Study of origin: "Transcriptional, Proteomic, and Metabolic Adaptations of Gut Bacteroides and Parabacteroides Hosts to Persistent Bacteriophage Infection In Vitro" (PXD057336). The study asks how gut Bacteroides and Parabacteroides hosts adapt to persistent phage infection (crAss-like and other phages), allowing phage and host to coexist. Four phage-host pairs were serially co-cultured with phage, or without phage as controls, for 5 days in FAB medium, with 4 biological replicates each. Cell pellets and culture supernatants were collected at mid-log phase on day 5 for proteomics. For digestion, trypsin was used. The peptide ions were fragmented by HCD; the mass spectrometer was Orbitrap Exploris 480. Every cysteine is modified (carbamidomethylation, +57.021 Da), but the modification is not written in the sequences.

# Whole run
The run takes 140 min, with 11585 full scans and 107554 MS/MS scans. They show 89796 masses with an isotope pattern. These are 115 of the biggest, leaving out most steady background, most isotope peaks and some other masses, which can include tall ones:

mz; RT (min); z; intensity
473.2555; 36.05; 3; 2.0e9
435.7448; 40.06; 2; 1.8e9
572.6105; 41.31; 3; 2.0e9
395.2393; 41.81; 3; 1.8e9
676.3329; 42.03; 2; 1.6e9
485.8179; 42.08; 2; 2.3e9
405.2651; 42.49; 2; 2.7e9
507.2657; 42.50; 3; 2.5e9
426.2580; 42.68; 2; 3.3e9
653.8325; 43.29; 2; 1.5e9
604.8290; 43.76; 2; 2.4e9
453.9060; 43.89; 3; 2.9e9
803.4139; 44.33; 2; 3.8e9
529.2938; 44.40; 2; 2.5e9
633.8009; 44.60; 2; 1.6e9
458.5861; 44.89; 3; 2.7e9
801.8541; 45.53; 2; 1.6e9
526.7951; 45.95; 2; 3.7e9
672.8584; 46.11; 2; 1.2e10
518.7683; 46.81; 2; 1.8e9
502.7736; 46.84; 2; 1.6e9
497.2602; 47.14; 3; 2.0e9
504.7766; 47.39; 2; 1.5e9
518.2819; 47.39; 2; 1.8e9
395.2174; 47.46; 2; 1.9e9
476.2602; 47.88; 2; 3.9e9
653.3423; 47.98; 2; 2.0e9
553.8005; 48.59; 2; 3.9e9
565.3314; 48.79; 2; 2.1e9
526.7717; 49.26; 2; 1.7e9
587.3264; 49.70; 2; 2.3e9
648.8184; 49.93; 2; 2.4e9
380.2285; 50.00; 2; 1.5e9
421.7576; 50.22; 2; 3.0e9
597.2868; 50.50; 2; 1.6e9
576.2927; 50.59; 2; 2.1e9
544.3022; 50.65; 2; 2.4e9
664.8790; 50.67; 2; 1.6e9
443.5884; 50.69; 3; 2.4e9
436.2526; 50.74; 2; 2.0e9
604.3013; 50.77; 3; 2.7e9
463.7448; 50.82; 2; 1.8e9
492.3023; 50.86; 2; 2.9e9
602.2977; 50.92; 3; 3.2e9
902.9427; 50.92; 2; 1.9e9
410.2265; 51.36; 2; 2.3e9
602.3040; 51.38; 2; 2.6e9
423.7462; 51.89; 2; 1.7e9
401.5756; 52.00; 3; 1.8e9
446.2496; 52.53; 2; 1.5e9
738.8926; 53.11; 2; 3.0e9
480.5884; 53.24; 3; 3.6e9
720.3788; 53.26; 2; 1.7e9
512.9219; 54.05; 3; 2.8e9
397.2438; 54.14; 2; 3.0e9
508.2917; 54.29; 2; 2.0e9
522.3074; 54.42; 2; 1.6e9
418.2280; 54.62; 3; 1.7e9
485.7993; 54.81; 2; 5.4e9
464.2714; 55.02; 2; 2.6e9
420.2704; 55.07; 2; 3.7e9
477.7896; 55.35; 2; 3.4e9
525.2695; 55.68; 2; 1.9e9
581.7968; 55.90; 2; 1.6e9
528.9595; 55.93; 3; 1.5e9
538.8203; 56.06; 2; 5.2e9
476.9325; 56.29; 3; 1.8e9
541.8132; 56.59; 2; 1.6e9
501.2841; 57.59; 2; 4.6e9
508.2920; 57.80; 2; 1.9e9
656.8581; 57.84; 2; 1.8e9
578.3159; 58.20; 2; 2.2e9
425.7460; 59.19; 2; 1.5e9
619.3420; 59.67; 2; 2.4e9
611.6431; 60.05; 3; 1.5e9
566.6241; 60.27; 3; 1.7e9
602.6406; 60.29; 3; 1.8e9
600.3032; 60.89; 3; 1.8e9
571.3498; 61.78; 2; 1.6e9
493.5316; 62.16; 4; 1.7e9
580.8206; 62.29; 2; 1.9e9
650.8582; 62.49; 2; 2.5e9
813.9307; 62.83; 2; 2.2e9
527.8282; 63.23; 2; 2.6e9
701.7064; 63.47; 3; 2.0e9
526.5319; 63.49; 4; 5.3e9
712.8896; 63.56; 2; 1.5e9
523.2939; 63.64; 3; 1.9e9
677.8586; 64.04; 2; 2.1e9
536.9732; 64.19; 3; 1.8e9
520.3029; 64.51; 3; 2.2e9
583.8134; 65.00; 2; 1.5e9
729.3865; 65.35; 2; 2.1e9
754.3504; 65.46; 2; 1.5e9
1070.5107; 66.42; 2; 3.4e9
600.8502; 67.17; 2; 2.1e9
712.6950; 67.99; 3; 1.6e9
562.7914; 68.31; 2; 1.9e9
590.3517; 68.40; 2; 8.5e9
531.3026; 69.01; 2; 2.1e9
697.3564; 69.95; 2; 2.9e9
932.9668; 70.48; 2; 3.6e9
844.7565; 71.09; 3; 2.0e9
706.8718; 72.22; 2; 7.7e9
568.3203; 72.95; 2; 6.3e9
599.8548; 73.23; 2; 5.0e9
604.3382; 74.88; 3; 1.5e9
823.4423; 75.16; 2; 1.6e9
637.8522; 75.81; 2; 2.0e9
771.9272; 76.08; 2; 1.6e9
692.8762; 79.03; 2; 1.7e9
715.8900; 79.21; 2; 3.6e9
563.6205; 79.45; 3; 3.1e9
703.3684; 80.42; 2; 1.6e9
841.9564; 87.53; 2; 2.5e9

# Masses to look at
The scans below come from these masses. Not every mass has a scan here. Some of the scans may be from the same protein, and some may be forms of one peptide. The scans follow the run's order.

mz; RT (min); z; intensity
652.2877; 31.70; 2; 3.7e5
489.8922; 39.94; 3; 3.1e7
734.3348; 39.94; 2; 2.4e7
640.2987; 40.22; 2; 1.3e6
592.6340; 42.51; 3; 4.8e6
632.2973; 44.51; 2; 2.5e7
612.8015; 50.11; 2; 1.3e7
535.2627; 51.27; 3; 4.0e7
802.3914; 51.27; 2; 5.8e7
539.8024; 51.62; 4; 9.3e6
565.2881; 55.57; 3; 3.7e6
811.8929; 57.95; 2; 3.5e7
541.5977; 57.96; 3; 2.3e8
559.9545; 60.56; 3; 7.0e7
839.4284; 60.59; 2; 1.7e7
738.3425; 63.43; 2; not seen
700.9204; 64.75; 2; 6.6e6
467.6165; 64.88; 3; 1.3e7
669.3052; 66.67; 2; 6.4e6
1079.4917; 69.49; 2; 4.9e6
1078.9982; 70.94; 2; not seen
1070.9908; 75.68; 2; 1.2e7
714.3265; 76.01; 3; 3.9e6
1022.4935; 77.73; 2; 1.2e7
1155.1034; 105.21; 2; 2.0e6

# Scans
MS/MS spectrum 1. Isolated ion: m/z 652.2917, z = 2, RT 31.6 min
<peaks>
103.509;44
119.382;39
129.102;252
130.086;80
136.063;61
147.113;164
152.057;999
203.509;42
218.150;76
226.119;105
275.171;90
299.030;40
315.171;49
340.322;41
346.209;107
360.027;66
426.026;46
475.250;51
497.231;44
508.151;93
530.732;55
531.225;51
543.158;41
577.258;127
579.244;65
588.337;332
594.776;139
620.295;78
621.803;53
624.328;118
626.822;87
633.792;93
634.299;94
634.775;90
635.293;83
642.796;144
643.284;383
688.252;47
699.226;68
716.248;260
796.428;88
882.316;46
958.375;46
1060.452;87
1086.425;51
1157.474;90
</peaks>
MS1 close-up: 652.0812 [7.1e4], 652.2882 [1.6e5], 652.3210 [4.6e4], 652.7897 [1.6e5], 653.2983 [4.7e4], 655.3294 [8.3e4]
Putative peptide: none found

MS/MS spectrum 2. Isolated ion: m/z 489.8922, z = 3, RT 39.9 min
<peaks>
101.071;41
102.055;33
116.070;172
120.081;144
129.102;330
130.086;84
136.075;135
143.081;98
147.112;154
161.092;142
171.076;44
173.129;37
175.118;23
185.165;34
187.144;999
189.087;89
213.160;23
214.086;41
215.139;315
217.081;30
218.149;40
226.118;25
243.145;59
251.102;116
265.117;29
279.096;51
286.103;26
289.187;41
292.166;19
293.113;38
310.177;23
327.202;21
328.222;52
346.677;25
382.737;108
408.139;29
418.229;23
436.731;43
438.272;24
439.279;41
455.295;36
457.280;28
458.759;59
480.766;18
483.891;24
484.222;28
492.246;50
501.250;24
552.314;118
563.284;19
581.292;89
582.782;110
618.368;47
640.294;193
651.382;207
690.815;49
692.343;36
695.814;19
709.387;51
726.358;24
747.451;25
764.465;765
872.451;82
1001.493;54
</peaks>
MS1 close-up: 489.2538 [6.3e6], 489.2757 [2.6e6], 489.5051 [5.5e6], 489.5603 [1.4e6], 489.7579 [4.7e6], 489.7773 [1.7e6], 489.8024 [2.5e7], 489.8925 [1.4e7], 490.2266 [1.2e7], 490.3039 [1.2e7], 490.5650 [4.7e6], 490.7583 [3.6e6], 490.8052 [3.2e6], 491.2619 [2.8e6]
Putative peptide: STDYEYKYEAAK
Chance of being right: 99%
Source protein: Outer membrane protein assembly factor BamD (bamD, A0A3E4I3B8, Bacteroides intestinalis)
Fragment assignments:
- imm(E), 102.055
- y1-H2O, 129.102
- y1-NH3, 130.086
- imm(Y), 136.075
- y1, 147.112
- a2, 161.092
- b2-H2O, 171.076
- b2, 189.087
- y2, 218.149
- b3-H2O, 286.103
- y3, 289.187
- internal DYE, 408.139
- y4, 418.229
- y7^2, 436.731
- parent-H2O^3, 483.891
- parent-H2O^3 isotope, 484.222
- y8-H2O^2, 492.246
- y8^2, 501.250
- y5-H2O, 563.284
- y5, 581.292
- y9^2, 582.782
- y10^2, 640.294
- y11^2, 690.815
- y6, 709.387
- y7, 872.451
- y8, 1001.493
Probable second peptide in the scan: TILVNKYK, 2+, precursor 489.80. Ions: b2 215.139, y2 310.177, b3 328.222, y3 438.272, y4 552.314, y5 651.382, y6 764.465

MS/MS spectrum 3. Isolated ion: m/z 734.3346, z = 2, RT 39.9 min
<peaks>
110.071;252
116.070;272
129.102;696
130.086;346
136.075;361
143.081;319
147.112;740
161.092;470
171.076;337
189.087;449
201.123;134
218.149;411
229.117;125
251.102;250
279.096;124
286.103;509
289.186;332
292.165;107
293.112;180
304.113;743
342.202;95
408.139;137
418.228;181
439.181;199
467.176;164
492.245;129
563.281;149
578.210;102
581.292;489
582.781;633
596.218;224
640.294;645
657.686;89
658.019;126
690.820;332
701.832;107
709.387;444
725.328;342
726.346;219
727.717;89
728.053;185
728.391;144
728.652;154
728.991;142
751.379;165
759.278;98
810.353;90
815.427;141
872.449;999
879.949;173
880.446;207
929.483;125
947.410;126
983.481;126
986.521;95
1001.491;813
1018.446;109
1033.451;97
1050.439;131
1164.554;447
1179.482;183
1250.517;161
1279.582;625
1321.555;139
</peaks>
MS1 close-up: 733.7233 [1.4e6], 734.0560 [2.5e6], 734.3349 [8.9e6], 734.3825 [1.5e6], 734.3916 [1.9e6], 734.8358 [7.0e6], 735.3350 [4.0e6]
The same neutral mass as scan 2, in a different charge state and at about the same time. Recurring here: that scan's y4, y5, y6, y7, y8, y9^2, y10^2 and y11^2.
Putative peptide: STDYEYKYEAAK
Chance of being right: 99%
Source protein: Outer membrane protein assembly factor BamD (bamD, A0A3E4I3B8, Bacteroides intestinalis)
Fragment assignments:
- y1-H2O, 129.102
- y1-NH3, 130.086
- imm(Y), 136.075
- internal AA, 143.081
- y1, 147.112
- a2, 161.092
- b2-H2O, 171.076
- b2, 189.087
- y2-NH3, 201.123
- y2, 218.149
- internal DY-CO, 251.102
- internal DY, 279.096
- b3-H2O, 286.103
- y3, 289.186
- internal YK, 292.165
- internal YE, 293.112
- b3, 304.113
- internal DYE, 408.139
- y4, 418.228
- a4, 439.181
- b4, 467.176
- y8-H2O^2, 492.245
- y5-H2O, 563.281
- b5-H2O, 578.210
- y5, 581.292
- y9^2, 582.781
- b5, 596.218
- y10^2, 640.294
- y11^2, 690.820
- y6, 709.387
- parent-H2O^2, 725.328
- b6, 759.278
- y7, 872.449
- y8-H2O, 983.481
- y8, 1001.491
- b8, 1050.439
- y9, 1164.554
- b9, 1179.482
- b10, 1250.517
- y10, 1279.582
- b11, 1321.555

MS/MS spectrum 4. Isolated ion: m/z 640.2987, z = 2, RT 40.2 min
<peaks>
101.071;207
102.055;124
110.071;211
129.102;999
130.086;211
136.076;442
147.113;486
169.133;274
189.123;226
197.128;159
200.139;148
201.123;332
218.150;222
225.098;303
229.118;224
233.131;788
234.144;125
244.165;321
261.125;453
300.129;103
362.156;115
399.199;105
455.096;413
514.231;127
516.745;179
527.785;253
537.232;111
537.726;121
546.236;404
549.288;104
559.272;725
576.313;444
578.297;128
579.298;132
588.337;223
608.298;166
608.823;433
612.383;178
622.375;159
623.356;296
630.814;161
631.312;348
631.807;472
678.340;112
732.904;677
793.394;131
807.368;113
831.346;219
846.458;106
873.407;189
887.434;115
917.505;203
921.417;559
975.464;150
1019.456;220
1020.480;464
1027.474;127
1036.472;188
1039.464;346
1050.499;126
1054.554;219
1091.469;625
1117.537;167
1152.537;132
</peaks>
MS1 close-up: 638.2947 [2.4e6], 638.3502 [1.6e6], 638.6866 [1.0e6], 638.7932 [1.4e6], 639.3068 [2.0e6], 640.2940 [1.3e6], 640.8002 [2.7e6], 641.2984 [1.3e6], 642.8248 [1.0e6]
Putative peptide: M[Oxidation]LNEDKQTDIG
Chance of being right: 60%
Source protein: Outer membrane protein assembly factor BamD (bamD, A0A3E4I3B8, Bacteroides intestinalis), if the peptide is right
Fragment assignments:
- imm(Q), 101.071
- imm(E), 102.055
- y2, 189.123
- b2-CH4SO, 197.128
- a2, 233.131
- b2, 261.125
- b9-H2O^2, 537.232
- b9-NH3^2, 537.726
- b9^2, 546.236
- parent-CH4SO^2, 608.298
- y9, 1019.456
- b9-CH4SO, 1027.474
- b9, 1091.469

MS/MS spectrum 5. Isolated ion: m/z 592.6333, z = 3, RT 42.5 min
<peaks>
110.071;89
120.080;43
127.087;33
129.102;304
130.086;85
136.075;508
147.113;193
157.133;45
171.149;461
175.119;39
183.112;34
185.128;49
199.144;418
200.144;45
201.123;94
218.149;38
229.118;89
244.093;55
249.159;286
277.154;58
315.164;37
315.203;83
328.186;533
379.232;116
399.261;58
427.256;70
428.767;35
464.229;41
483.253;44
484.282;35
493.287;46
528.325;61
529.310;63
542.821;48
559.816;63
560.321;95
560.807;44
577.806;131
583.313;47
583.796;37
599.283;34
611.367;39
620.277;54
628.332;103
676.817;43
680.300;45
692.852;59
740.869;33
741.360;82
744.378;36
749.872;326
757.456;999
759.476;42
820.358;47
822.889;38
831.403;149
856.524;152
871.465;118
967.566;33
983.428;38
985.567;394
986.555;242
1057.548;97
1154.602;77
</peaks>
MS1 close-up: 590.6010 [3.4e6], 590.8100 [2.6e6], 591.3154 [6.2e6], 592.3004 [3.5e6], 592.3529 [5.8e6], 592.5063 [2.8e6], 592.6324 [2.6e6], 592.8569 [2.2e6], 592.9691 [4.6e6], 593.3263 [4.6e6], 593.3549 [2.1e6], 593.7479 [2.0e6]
Putative peptide: LYNETPQHRDNFIK as its M+1 isotope
Chance of being right: 99%
Source protein: Peptidyl-prolyl cis-trans isomerase (DWX27_10740, A0AAQ0LNY1, Bacteroides intestinalis)
Fragment assignments:
- imm(H), 110.071
- imm(F), 120.080
- y1-H2O, 129.102
- y1-NH3, 130.086
- imm(Y), 136.075
- y1, 147.113
- a2, 249.159
- b2, 277.154
- y9^2, 577.806
- y10^2, 628.332
- y11^2, 692.852
- y12-H2O^2, 740.869
- y12-NH3^2, 741.360
- y12^2, 749.872
- y13-NH3^2, 822.889
- y13^2, 831.403
- y8, 1057.548
- y9, 1154.602

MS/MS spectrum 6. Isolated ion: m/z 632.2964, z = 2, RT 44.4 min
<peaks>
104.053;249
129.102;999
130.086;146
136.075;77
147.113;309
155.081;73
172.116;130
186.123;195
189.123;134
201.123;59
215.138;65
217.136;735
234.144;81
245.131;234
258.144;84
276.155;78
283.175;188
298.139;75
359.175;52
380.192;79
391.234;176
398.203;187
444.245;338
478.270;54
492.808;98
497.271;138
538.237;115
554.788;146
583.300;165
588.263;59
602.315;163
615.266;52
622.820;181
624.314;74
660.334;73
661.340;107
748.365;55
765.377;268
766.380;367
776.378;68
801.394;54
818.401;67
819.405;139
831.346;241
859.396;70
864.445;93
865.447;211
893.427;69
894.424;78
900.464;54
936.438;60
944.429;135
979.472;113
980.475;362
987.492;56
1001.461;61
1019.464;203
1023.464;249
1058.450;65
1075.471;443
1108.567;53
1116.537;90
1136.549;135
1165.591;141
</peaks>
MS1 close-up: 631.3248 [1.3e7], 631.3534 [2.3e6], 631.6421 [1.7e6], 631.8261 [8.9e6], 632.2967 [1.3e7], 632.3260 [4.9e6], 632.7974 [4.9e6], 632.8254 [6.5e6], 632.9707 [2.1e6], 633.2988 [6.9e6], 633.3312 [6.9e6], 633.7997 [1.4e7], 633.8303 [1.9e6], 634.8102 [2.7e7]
Putative peptide: MLNEDKQTDIG
Chance of being right: 99%
Source protein: Outer membrane protein assembly factor BamD (bamD, A0A3E4I3B8, Bacteroides intestinalis)
Fragment assignments:
- imm(M), 104.053
- y2, 189.123
- a2, 217.136
- b2, 245.131
- b3, 359.175
- b9^2, 538.237
- y7, 776.378
- b7, 859.396
- y9-H2O, 1001.461
- y9, 1019.464
- b9-NH3, 1058.450
- b9, 1075.471
Probable second peptide in the scan: KIEETADLMSK, 2+, precursor 632.83. Ions: y1 147.113, y2 234.144, y4 478.270, y7 765.377, y8 894.424, b8 900.464, y9 1023.464, y10 1136.549

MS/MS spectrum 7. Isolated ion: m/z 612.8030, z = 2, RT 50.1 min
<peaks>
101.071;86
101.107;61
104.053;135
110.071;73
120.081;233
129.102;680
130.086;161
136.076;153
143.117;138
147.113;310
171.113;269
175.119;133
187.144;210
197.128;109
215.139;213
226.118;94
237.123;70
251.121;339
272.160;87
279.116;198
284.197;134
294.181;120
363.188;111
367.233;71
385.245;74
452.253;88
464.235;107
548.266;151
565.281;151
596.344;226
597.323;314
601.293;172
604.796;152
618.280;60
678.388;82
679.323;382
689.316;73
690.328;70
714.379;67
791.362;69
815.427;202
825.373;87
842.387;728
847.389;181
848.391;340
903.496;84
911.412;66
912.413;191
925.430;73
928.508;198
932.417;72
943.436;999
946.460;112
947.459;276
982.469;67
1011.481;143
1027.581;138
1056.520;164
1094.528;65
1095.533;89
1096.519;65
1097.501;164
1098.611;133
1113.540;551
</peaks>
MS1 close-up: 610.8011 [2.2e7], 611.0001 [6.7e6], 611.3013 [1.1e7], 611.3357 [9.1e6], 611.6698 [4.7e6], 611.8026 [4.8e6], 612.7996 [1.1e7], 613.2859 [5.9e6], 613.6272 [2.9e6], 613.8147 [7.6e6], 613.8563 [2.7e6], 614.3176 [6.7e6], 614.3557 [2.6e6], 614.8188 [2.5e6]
Putative peptide: KDEAQDMIFK
Chance of being right: 60%
Source protein: Outer membrane protein assembly factor BamD (bamD, A0A3E4I3B8, Bacteroides intestinalis), if the peptide is right
Fragment assignments:
- imm(Q), 101.071
- a1, 101.107
- imm(M), 104.053
- imm(F), 120.081
- y1-H2O, 129.102
- y1-NH3, 130.086
- y1, 147.113
- b2-H2O, 226.118
- y2, 294.181
- y9, 1096.519
Probable second peptide in the scan: MFVGTAAQEDR, 2+, precursor 612.78. Ions: y1 175.119, b2 279.116, y5 618.280, y6 689.316, y8 847.389, y9 946.460

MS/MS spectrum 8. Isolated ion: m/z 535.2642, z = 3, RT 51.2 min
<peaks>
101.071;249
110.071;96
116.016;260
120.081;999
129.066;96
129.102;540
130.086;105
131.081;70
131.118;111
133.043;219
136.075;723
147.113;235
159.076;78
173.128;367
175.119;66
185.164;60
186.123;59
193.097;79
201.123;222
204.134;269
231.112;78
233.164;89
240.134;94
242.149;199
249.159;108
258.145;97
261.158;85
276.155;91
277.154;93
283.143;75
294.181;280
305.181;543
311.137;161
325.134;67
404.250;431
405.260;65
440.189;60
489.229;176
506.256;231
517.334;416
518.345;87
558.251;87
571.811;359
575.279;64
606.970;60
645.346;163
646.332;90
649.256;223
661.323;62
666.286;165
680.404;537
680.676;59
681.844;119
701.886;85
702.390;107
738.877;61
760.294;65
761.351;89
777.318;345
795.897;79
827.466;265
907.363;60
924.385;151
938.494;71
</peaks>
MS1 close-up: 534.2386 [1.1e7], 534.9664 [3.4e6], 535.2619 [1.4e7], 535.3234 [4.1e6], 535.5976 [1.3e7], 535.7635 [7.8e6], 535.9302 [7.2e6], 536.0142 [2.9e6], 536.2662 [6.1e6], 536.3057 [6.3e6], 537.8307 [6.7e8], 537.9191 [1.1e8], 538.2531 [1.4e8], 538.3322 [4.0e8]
Putative peptide: KESSGCQFYIVTGK
Chance of being right: 99%
Source protein: Peptidyl-prolyl cis-trans isomerase (DWX27_10740, A0AAQ0LNY1, Bacteroides intestinalis)
Fragment assignments:
- imm(Q), 101.071
- imm(F), 120.081
- y1-H2O, 129.102
- y1-NH3, 130.086
- internal TG-CO, 131.081
- imm(C(cam)), 133.043
- imm(Y), 136.075
- y1, 147.113
- internal TG, 159.076
- internal VT-CO, 173.128
- y2-H2O, 186.123
- internal VT, 201.123
- y2, 204.134
- b2-H2O, 240.134
- internal YI-CO, 249.159
- b2, 258.145
- internal YI, 277.154
- internal FY-CO, 283.143
- y3, 305.181
- internal FY, 311.137
- b6^2, 325.134
- y4, 404.250
- b5, 489.229
- y5, 517.334
- b6, 649.256
- b7-NH3, 760.294
- b7, 777.318
- y7, 827.466
- b8-NH3, 907.363
- b8, 924.385
- y8-NH3, 938.494

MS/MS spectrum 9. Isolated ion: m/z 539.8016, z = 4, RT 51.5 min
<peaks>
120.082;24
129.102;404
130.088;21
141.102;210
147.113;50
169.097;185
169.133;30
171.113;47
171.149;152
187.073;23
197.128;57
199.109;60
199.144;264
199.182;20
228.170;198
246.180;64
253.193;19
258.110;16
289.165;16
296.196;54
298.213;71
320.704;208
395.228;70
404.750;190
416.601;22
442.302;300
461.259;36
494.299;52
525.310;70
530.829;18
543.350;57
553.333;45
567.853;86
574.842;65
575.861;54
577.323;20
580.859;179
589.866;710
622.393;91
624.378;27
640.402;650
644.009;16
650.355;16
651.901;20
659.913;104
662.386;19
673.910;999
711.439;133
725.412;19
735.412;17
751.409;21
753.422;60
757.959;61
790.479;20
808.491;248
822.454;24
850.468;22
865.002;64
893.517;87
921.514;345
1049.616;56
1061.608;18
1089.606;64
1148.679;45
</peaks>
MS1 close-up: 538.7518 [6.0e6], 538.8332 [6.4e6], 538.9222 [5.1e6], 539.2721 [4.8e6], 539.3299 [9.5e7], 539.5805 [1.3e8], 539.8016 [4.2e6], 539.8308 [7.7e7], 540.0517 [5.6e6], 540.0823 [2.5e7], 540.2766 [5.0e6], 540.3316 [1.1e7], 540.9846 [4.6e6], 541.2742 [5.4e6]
Putative peptide: none found

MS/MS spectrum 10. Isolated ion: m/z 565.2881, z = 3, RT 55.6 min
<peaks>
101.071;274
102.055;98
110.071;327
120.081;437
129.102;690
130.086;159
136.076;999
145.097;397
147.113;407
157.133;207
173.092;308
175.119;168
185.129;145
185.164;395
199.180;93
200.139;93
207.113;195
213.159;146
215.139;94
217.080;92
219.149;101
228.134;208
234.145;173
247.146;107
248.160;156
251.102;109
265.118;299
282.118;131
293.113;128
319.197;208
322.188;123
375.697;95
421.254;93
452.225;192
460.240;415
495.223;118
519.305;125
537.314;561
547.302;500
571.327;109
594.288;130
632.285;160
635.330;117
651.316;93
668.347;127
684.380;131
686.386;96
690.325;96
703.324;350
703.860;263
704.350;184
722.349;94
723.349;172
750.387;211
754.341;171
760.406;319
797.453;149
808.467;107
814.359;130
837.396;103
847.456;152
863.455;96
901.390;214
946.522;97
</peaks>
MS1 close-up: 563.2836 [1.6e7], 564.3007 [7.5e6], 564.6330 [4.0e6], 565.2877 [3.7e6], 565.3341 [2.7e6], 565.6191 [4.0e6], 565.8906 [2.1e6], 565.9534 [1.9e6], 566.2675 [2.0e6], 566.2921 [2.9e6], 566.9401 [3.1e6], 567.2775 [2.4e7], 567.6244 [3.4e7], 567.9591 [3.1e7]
Putative peptide: VIKDFM[Oxidation]IQAGDPESK
Chance of being right: 99%
Source protein: Peptidyl-prolyl cis-trans isomerase (DWX27_10740, A0AAQ0LNY1, Bacteroides intestinalis)
Fragment assignments:
- imm(Q), 101.071
- imm(E), 102.055
- imm(F), 120.081
- y1-H2O, 129.102
- y1-NH3, 130.086
- y1, 147.113
- y3-H2O^2, 173.092
- a2, 185.164
- b2, 213.159
- y2, 234.145
- b6^2, 375.697
- y4, 460.240
- y6, 632.285
- b6-CH4SO, 686.386
- y7, 703.324
- b13-NH3^2, 722.349
- b6, 750.387
- y8-NH3, 814.359

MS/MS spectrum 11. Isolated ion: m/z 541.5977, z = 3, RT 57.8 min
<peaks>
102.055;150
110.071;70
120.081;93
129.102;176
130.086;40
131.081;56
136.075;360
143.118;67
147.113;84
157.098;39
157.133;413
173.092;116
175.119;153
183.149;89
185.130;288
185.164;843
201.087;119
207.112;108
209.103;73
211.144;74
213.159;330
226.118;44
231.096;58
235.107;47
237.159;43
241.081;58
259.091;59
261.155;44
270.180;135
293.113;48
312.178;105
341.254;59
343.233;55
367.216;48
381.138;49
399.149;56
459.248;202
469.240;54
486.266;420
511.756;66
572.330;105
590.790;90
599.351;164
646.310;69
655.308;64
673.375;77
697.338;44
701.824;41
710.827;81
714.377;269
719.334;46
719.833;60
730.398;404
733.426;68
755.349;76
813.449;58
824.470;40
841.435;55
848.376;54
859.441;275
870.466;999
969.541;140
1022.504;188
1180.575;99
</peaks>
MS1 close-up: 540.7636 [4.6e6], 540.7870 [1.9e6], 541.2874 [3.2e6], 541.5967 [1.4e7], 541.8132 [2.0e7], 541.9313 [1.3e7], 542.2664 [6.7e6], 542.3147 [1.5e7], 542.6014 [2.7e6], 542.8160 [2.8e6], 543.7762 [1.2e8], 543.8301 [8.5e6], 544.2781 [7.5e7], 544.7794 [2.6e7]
Putative peptide: LAEEGTYEGTLFHR
Chance of being right: 99%
Source protein: Peptidyl-prolyl cis-trans isomerase (DWX27_10740, A0AAQ0LNY1, Bacteroides intestinalis)
Fragment assignments:
- imm(E), 102.055
- imm(H), 110.071
- imm(F), 120.081
- imm(Y), 136.075
- a2, 157.133
- y1, 175.119
- b2, 185.130
- y2, 312.178
- y3, 459.248
- y8^2, 511.756
- y4, 572.330
- y10^2, 590.790
- y11-H2O^2, 646.310
- y11^2, 655.308
- y5, 673.375
- y12-H2O^2, 710.827
- y12^2, 719.833
- y6, 730.398
- y13^2, 755.349
- y7-H2O, 841.435
- y7, 859.441
- y8, 1022.504
- y10, 1180.575
Probable second peptide in the scan: IVGVDLPQNK, 2+, precursor 541.81. Ions: y1 147.113, b2 213.159, y2 261.155, b3 270.180, y4 486.266, y5 599.351, y6 714.377, y7 813.449, y8 870.466, y9 969.541

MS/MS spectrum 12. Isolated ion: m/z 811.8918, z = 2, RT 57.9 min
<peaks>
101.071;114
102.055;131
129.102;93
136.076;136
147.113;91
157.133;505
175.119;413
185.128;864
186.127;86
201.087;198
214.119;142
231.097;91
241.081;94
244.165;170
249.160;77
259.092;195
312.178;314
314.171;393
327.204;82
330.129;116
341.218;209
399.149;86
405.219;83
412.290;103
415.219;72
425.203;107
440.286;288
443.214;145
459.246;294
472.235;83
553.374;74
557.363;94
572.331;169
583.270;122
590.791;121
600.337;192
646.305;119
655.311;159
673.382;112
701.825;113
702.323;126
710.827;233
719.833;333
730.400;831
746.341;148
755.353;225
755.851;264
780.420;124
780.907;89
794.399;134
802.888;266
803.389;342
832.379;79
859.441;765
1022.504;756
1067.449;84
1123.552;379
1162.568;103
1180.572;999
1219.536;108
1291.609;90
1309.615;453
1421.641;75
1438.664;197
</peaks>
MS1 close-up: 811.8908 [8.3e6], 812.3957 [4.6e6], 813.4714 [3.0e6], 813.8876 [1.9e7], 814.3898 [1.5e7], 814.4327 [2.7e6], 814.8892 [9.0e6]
Same neutral mass as scan 11, in a different charge state and at about the same time. The peaks in common include scan 11's y6, y7, y8, y10, y10^2, y11^2, y12^2 and y13^2.
Putative peptide: LAEEGTYEGTLFHR
Chance of being right: 99%
Source protein: Peptidyl-prolyl cis-trans isomerase (DWX27_10740, A0AAQ0LNY1, Bacteroides intestinalis)
Fragment assignments:
- imm(E), 102.055
- imm(Y), 136.076
- a2, 157.133
- y1, 175.119
- b2, 185.128
- internal AE, 201.087
- internal EE-CO, 231.097
- internal EE-H2O, 241.081
- internal EE, 259.092
- y2, 312.178
- b3, 314.171
- internal AEE, 330.129
- a4, 415.219
- b4-H2O, 425.203
- b4, 443.214
- y3, 459.246
- y4, 572.331
- b6-H2O, 583.270
- y10^2, 590.791
- y11-H2O^2, 646.305
- y11^2, 655.311
- y5, 673.382
- y12-H2O^2, 710.827
- y12^2, 719.833
- y6, 730.400
- b7-H2O, 746.341
- y13^2, 755.353
- y13^2 isotope, 755.851
- parent-H2O^2, 802.888
- parent-H2O^2 isotope, 803.389
- y7, 859.441
- y8, 1022.504
- y9, 1123.552
- y10-H2O, 1162.568
- y10, 1180.572
- y11-H2O, 1291.609
- y11, 1309.615
- y12-NH3, 1421.641
- y12, 1438.664

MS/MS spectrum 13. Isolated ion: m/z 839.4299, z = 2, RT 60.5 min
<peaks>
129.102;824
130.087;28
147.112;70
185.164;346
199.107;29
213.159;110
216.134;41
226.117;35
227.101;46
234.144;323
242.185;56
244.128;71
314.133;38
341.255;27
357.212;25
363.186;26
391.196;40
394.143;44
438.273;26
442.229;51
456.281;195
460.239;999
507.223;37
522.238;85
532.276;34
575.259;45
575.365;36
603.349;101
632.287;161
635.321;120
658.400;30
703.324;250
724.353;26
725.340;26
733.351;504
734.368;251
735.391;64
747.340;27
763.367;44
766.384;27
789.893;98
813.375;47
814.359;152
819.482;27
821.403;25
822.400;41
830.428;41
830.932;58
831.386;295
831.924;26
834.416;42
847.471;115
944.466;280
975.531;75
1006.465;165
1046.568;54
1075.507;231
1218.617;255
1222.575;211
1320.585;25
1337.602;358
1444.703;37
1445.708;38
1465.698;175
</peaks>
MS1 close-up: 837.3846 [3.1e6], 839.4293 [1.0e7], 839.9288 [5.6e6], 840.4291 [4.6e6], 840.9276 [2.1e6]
Relative to scan 10, the neutral mass is about 16.00 Da lighter. Recurring here: that scan's b2, y1, y2, y4, y6 and y7.
Putative peptide: VIKDFMIQAGDPESK
Chance of being right: 99%
Source protein: Peptidyl-prolyl cis-trans isomerase (DWX27_10740, A0AAQ0LNY1, Bacteroides intestinalis)
Fragment assignments:
- y1-H2O, 129.102
- y1-NH3, 130.087
- y1, 147.112
- a2, 185.164
- internal PE-CO, 199.107
- b2, 213.159
- y2-H2O, 216.134
- internal PE, 227.101
- y2, 234.144
- internal IK, 242.185
- internal KD, 244.128
- internal PES, 314.133
- b3, 341.255
- internal IKD, 357.212
- y3, 363.186
- internal KDF, 391.196
- internal DFM, 394.143
- b4-H2O, 438.273
- y4-H2O, 442.229
- b4, 456.281
- y4, 460.239
- internal DFMI, 507.223
- internal KDFM, 522.238
- b5, 603.349
- y6, 632.287
- y7, 703.324
- y13-H2O^2, 724.353
- y13^2, 733.351
- y14^2, 789.893
- y8-H2O, 813.375
- y8-NH3, 814.359
- a7, 819.482
- parent-H2O^2, 830.428
- parent-H2O^2 isotope, 830.932
- y8, 831.386
- b7, 847.471
- y9, 944.466
- b8, 975.531
- b9, 1046.568
- y10, 1075.507
- b11, 1218.617
- y11, 1222.575
- y12-NH3, 1320.585
- y12, 1337.602
- b13, 1444.703
- b13 isotope, 1445.708
- y13, 1465.698

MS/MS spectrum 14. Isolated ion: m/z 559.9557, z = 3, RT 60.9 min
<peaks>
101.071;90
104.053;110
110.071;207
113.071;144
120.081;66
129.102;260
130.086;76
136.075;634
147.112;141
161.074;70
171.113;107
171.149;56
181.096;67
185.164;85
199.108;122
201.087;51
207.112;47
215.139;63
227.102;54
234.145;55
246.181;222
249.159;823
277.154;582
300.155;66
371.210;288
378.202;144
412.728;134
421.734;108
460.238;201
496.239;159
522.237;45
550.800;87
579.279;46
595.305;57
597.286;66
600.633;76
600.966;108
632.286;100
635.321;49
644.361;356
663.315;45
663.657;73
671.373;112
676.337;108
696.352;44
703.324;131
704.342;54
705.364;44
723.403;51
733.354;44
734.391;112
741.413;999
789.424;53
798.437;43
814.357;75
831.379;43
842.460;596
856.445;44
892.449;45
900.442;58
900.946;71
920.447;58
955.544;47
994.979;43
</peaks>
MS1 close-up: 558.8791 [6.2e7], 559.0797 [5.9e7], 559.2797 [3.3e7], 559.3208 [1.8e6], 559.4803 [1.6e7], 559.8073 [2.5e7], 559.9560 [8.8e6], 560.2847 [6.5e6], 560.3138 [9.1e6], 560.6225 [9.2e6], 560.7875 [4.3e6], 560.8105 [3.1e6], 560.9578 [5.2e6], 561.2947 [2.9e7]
Same neutral mass as scan 13, at another charge and at about the same time. The peaks in common include scan 13's y1, y2, y4, y6, y7, y8 and y13^2.
Putative peptide: VIKDFMIQAGDPESK
Chance of being right: 90%
Source protein: Peptidyl-prolyl cis-trans isomerase (DWX27_10740, A0AAQ0LNY1, Bacteroides intestinalis)
Fragment assignments:
- imm(Q), 101.071
- imm(M), 104.053
- imm(F), 120.081
- y1-H2O, 129.102
- y1-NH3, 130.086
- y1, 147.112
- a2, 185.164
- y2, 234.145
- y4, 460.238
- y6, 632.286
- y7, 703.324
- y13^2, 733.354
- b6, 734.391
- y8-NH3, 814.357
- y8, 831.379
Probable second peptide in the scan: YLTPPSVDVK, 2+, precursor 559.81. Ions: y2 246.181, b2 277.154, b3 378.202, y6 644.361, y7 741.413, y8 842.460, y9 955.544

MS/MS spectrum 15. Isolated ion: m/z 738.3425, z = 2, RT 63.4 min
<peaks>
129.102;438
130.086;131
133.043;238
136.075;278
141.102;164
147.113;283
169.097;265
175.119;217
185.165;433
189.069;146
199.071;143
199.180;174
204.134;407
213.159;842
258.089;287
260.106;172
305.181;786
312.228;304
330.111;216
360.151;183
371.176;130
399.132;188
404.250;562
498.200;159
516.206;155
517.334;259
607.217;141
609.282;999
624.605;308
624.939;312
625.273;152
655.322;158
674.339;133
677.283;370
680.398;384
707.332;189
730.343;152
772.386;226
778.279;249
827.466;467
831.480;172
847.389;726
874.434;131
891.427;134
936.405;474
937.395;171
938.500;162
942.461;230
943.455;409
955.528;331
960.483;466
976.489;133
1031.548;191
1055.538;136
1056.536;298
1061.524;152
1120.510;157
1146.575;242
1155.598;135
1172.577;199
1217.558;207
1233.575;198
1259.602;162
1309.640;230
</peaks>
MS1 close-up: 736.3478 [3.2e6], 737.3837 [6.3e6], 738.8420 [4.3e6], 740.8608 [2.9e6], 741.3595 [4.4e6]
Against scan 8, this peptide measures about 128.10 Da lighter. Recurring here: that scan's y1, y2, y3, y4, y5 and y7.
Putative peptide: ESSGCQFYIVTGK
Chance of being right: 99%
Source protein: Peptidyl-prolyl cis-trans isomerase (DWX27_10740, A0AAQ0LNY1, Bacteroides intestinalis)
Fragment assignments:
- y1-H2O, 129.102
- y1-NH3, 130.086
- imm(C(cam)), 133.043
- imm(Y), 136.075
- y1, 147.113
- b2-H2O, 199.071
- y2, 204.134
- y3, 305.181
- y4, 404.250
- y5, 517.334
- y6, 680.398
- b7-H2O, 778.279
- y7, 827.466
- y8-NH3, 938.500
- y8, 955.528
- y10, 1172.577
- y11, 1259.602

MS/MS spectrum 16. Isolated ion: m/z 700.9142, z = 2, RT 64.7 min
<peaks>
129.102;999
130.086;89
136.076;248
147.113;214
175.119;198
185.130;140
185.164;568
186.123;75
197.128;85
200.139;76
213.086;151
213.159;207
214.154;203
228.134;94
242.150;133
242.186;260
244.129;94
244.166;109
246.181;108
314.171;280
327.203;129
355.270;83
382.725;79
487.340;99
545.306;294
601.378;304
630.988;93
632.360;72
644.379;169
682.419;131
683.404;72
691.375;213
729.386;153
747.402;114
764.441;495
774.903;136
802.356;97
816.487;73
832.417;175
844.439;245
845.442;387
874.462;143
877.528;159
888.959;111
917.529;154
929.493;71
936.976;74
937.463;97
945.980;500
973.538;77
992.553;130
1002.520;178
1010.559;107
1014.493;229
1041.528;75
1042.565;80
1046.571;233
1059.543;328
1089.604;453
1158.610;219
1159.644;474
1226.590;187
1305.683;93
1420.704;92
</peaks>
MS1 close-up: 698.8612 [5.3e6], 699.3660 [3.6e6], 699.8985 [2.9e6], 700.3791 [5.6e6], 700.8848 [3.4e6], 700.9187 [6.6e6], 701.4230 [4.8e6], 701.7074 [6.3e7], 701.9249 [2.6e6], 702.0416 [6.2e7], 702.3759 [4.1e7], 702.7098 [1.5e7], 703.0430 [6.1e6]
Putative peptide: LKIETTAGDIIVK
Chance of being right: 90%
Source protein: Peptidyl-prolyl cis-trans isomerase (DWX27_10740, A0AAQ0LNY1, Bacteroides intestinalis)
Fragment assignments:
- y1-H2O, 129.102
- y1-NH3, 130.086
- y1, 147.113
- b2, 242.186
- y2, 246.181
- b3, 355.270
- y12^2, 644.379
- y8, 816.487
- y9, 917.529
- b9, 929.493
- y10, 1046.571
Probable second peptide in the scan: VINLDKDSEPDIYNAIKR, 3+, precursor 701.71. Ions: y1 175.119, b2 213.159, b3 327.203, y5 601.378, b6 683.404, y6 764.441, y7 877.528, y8 992.553, y9 1089.604, b11 1226.590, y11 1305.683, y12 1420.704

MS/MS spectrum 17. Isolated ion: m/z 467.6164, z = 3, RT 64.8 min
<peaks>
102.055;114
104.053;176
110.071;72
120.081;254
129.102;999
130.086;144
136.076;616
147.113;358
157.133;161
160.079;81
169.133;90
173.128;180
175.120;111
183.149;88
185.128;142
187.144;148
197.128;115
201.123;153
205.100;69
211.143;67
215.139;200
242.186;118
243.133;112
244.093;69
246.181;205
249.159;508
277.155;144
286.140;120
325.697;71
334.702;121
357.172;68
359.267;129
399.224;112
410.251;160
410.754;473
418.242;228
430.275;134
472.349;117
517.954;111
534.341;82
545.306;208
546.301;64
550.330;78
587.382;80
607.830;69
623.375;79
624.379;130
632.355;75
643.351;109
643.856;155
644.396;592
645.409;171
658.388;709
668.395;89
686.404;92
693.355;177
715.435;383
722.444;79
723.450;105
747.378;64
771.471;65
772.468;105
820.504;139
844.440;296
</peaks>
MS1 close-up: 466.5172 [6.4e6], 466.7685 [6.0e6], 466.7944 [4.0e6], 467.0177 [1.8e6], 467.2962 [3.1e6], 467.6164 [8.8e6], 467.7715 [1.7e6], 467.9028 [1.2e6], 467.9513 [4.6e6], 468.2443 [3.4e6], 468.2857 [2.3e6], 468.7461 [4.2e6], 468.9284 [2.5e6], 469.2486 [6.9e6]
The same neutral mass as scan 16, in a different charge state and at about the same time. Shared peaks include scan 16's b2, y1 and y2.
Putative peptide: LKIETTAGDIIVK
Chance of being right: 99%
Source protein: Peptidyl-prolyl cis-trans isomerase (DWX27_10740, A0AAQ0LNY1, Bacteroides intestinalis)
Fragment assignments:
- imm(E), 102.055
- y1-H2O, 129.102
- y1-NH3, 130.086
- y1, 147.113
- b3-H2O^2, 169.133
- b2, 242.186
- internal AGD, 244.093
- y2, 246.181
- internal GDI, 286.140
- b6-H2O^2, 334.702
- y3, 359.267
- b8-NH3^2, 399.224
- y4, 472.349
- y6, 644.396
- b6-H2O, 668.395
- b6, 686.404
- y7, 715.435
Probable second peptide in the scan: YIIDAAIR, 2+, precursor 467.77. Ions: y1 175.120, b2 277.155, y4 430.275, y5 545.306, y6 658.388, y7 771.471

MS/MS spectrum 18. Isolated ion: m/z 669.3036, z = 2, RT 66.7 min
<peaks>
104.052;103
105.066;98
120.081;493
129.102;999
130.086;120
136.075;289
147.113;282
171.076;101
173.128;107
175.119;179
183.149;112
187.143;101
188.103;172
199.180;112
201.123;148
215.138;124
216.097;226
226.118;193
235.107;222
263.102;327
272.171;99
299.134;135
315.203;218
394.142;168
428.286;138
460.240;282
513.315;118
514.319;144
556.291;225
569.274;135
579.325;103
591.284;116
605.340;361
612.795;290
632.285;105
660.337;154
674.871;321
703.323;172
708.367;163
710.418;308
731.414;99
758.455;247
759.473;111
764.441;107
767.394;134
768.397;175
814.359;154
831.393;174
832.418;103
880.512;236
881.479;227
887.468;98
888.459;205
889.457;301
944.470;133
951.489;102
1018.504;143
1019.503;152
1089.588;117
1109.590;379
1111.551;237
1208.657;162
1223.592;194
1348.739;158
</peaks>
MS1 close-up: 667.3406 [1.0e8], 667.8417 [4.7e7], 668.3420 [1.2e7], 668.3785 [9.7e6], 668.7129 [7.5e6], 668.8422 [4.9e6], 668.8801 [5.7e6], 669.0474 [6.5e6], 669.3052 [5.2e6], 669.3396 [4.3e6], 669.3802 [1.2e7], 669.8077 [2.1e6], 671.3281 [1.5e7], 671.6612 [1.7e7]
Against scan 13, the neutral mass is about 340.25 Da lighter. The peaks in common include that scan's y1, y4, y6, y7 and y9. Moved by the same mass: scan 13's b5 to 263.102 (b2 here).
Putative peptide: DFMIQAGDPESK
Chance of being right: 99%
Source protein: Peptidyl-prolyl cis-trans isomerase (DWX27_10740, A0AAQ0LNY1, Bacteroides intestinalis)
Fragment assignments:
- imm(M), 104.052
- imm(F), 120.081
- y1-H2O, 129.102
- y1-NH3, 130.086
- y1, 147.113
- a2, 235.107
- b2, 263.102
- b3, 394.142
- y4, 460.240
- y6, 632.285
- y7, 703.323
- y8-NH3, 814.359
- y9, 944.470

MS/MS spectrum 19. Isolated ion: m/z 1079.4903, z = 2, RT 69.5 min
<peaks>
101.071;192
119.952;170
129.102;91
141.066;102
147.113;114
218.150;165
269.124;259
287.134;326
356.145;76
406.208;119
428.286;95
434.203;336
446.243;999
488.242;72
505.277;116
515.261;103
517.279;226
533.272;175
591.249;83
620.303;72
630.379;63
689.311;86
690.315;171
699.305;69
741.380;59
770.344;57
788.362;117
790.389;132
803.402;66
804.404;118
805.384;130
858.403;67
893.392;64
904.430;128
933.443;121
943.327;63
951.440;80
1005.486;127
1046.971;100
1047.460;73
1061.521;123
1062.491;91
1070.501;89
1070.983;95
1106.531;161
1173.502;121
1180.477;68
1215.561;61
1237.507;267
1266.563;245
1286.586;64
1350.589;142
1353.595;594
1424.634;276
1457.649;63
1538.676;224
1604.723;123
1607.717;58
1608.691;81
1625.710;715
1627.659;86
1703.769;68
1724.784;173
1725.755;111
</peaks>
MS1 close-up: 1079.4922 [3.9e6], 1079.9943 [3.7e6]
Putative peptide: VYNDTTLLGMENQM[Oxidation]NQNR as its M+1 isotope
Chance of being right: 35%
Also possible: VYNDTTLLGM[Oxidation]ENQMNQNR as its M+1 isotope (confidence 25%)
These differ only in where the modification sits.
Source protein: Peptidyl-prolyl cis-trans isomerase (DWX27_10740, A0AAQ0LNY1, Bacteroides intestinalis), if the peptide is right
Fragment assignments (top candidate):
- imm(Q), 101.071
- y10-CH4SO, 1173.502
- y9, 1180.477
- y10, 1237.507
- y11-CH4SO, 1286.586
- y11, 1350.589
- b14-H2O, 1608.691

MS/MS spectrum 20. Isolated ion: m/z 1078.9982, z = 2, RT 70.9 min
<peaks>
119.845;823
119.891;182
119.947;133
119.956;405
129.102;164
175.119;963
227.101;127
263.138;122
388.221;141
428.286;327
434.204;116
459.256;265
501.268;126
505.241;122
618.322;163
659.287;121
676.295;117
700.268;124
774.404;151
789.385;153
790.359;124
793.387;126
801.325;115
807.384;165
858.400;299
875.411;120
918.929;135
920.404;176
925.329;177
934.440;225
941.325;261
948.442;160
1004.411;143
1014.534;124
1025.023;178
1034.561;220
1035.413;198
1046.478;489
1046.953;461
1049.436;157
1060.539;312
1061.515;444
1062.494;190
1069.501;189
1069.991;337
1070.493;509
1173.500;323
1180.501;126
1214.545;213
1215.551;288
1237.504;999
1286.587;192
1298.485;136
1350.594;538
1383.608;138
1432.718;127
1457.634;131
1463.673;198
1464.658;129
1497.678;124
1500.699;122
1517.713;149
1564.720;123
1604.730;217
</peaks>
Putative peptide: VYNDTTLLGMENQM[Oxidation]NQNR
Chance of being right: 90%
Source protein: Peptidyl-prolyl cis-trans isomerase (DWX27_10740, A0AAQ0LNY1, Bacteroides intestinalis)
Fragment assignments:
- y1, 175.119
- b2, 263.138
- b6-H2O, 676.295
- b7-H2O, 789.385
- b7-NH3, 790.359
- b7, 807.384
- y7, 920.404
- y8, 1049.436
- parent-H2O^2, 1069.991
- parent-NH3^2, 1070.493
- y10-CH4SO, 1173.500
- y9, 1180.501
- y10, 1237.504
- y11-CH4SO, 1286.587
- y11, 1350.594
- y12, 1463.673
- y13, 1564.720

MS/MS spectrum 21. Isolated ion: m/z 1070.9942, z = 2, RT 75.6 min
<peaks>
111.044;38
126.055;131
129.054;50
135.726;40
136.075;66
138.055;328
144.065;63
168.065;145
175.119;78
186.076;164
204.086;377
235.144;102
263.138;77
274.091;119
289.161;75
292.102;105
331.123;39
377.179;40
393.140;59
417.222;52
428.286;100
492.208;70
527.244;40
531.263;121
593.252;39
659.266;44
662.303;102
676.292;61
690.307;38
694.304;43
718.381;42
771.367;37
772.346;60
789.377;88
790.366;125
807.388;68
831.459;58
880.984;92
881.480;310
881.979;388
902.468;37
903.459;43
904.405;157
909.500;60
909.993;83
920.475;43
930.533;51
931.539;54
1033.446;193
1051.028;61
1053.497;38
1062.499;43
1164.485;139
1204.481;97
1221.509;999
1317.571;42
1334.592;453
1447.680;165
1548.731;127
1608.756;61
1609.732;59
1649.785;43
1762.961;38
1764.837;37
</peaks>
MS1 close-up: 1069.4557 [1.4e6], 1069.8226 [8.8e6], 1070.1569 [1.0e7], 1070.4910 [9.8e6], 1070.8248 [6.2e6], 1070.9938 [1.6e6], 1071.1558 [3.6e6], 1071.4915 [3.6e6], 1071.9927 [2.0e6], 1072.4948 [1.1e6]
Compared with scan 20, the neutral mass is about 16.01 Da lighter. Shared peaks include that scan's b2, b7 and y1. Moved by the same mass: scan 20's y7 to 904.405, y8 to 1033.446, y9 to 1164.485, y10 to 1221.509, y11 to 1334.592.
Putative peptide: VYNDTTLLGMENQMNQNR
Chance of being right: 99%
Source protein: Peptidyl-prolyl cis-trans isomerase (DWX27_10740, A0AAQ0LNY1, Bacteroides intestinalis)
Fragment assignments:
- imm(Y), 136.075
- y1, 175.119
- a2, 235.144
- b2, 263.138
- y2, 289.161
- internal NDT, 331.123
- b3, 377.179
- internal YND, 393.140
- y3, 417.222
- b4, 492.208
- y4, 531.263
- b5, 593.252
- y5, 662.303
- b6-H2O, 676.292
- b6, 694.304
- b7-H2O, 789.377
- y6, 790.366
- b7, 807.388
- b8-H2O, 902.468
- y7, 904.405
- b8, 920.475
- y8, 1033.446
- y9, 1164.485
- y10-NH3, 1204.481
- y10, 1221.509
- y11-NH3, 1317.571
- y11, 1334.592
- y12, 1447.680
- y13, 1548.731
- y14, 1649.785

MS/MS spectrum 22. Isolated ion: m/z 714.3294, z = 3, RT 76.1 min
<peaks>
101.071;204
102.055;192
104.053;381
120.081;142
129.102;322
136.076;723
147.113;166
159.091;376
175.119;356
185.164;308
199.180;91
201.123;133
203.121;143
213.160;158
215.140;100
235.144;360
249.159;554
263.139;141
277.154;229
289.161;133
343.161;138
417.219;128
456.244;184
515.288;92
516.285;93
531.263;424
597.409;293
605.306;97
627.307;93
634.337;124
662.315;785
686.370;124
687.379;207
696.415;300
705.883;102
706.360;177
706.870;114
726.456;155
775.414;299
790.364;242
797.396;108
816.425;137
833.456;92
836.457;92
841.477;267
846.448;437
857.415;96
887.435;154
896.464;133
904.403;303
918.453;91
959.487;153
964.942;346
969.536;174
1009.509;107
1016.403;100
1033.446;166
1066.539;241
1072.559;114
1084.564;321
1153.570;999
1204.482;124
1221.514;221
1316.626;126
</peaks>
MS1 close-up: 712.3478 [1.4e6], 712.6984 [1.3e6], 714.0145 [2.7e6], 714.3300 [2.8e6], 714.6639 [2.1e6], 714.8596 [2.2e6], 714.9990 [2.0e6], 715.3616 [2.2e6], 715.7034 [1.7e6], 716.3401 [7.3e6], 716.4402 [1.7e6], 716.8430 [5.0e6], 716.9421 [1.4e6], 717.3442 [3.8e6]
Same neutral mass as scan 21, at another charge and at about the same time. Recurring here: that scan's y1, y2, y3, y4, y6, y7, y8 and y10.
Putative peptide: VYNDTTLLGMENQMNQNR
Chance of being right: 99%
Source protein: Peptidyl-prolyl cis-trans isomerase (DWX27_10740, A0AAQ0LNY1, Bacteroides intestinalis)
Fragment assignments:
- imm(Q), 101.071
- imm(E), 102.055
- imm(M), 104.053
- imm(Y), 136.076
- y1, 175.119
- a2, 235.144
- b2, 263.139
- y2, 289.161
- y3, 417.219
- y4, 531.263
- y6, 790.364
- y7, 904.403
- b9-H2O, 959.487
- y8, 1033.446
- y10-NH3, 1204.482
- y10, 1221.514

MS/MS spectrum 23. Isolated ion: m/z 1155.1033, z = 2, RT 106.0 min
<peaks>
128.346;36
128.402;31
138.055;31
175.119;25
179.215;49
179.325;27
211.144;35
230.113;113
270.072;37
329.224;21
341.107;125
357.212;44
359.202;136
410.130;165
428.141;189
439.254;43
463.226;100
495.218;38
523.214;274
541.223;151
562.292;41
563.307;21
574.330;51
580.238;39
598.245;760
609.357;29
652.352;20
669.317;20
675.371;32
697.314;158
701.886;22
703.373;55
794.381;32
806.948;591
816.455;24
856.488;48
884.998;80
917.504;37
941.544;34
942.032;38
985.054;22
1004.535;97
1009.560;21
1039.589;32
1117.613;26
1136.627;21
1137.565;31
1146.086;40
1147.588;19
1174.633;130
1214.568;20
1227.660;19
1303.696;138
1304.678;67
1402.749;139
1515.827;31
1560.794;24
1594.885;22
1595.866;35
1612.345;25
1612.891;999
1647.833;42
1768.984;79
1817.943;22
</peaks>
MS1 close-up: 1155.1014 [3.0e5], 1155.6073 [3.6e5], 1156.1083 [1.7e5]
Putative peptide: not identified

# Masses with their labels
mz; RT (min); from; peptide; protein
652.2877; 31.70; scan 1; unknown; -
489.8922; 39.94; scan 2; STDYEYKYEAAK; bamD
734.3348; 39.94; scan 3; STDYEYKYEAAK; bamD
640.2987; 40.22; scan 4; M[Oxidation]LNEDKQTDIG (uncertain); bamD, if the peptide is right
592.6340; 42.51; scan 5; LYNETPQHRDNFIK as its M+1 isotope; Peptidyl-prolyl cis-trans isomerase (A0AAQ0LNY1)
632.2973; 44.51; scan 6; MLNEDKQTDIG; bamD
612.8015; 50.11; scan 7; KDEAQDMIFK (uncertain); bamD, if the peptide is right
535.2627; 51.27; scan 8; KESSGCQFYIVTGK; Peptidyl-prolyl cis-trans isomerase (A0AAQ0LNY1)
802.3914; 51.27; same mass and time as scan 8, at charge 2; KESSGCQFYIVTGK; Peptidyl-prolyl cis-trans isomerase (A0AAQ0LNY1)
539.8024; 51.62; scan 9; unknown; -
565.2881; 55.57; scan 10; VIKDFM[Oxidation]IQAGDPESK; Peptidyl-prolyl cis-trans isomerase (A0AAQ0LNY1)
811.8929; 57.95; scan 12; LAEEGTYEGTLFHR; Peptidyl-prolyl cis-trans isomerase (A0AAQ0LNY1)
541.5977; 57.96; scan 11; LAEEGTYEGTLFHR; Peptidyl-prolyl cis-trans isomerase (A0AAQ0LNY1)
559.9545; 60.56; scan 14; VIKDFMIQAGDPESK; Peptidyl-prolyl cis-trans isomerase (A0AAQ0LNY1)
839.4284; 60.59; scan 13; VIKDFMIQAGDPESK; Peptidyl-prolyl cis-trans isomerase (A0AAQ0LNY1)
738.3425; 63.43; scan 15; ESSGCQFYIVTGK; Peptidyl-prolyl cis-trans isomerase (A0AAQ0LNY1)
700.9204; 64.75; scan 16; LKIETTAGDIIVK; Peptidyl-prolyl cis-trans isomerase (A0AAQ0LNY1)
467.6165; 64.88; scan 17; LKIETTAGDIIVK; Peptidyl-prolyl cis-trans isomerase (A0AAQ0LNY1)
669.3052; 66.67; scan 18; DFMIQAGDPESK; Peptidyl-prolyl cis-trans isomerase (A0AAQ0LNY1)
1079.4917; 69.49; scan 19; VYNDTTLLGMENQM[Oxidation]NQNR as its M+1 isotope (only a guess); Peptidyl-prolyl cis-trans isomerase (A0AAQ0LNY1), if the peptide is right
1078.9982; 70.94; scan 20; VYNDTTLLGMENQM[Oxidation]NQNR; Peptidyl-prolyl cis-trans isomerase (A0AAQ0LNY1)
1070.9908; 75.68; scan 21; VYNDTTLLGMENQMNQNR; Peptidyl-prolyl cis-trans isomerase (A0AAQ0LNY1)
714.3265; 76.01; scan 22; VYNDTTLLGMENQMNQNR; Peptidyl-prolyl cis-trans isomerase (A0AAQ0LNY1)
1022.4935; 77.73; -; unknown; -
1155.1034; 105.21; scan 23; unknown; -

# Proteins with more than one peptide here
- Scans 2, 3 and 6: 2 peptides of Outer membrane protein assembly factor BamD (bamD, A0A3E4I3B8, Bacteroides intestinalis). These scans cover residues 27-38 and 264-274 of its 274 residues. Scans 4 and 7 may belong here too.
- Scans 5, 8, 10, 11, 12, 13, 14, 15, 16, 17, 18, 20, 21 and 22: 8 peptides of Peptidyl-prolyl cis-trans isomerase (DWX27_10740, A0AAQ0LNY1, Bacteroides intestinalis). These scans cover residues 35-90 and 136-167 of its 279 residues. Scan 19 may belong here too.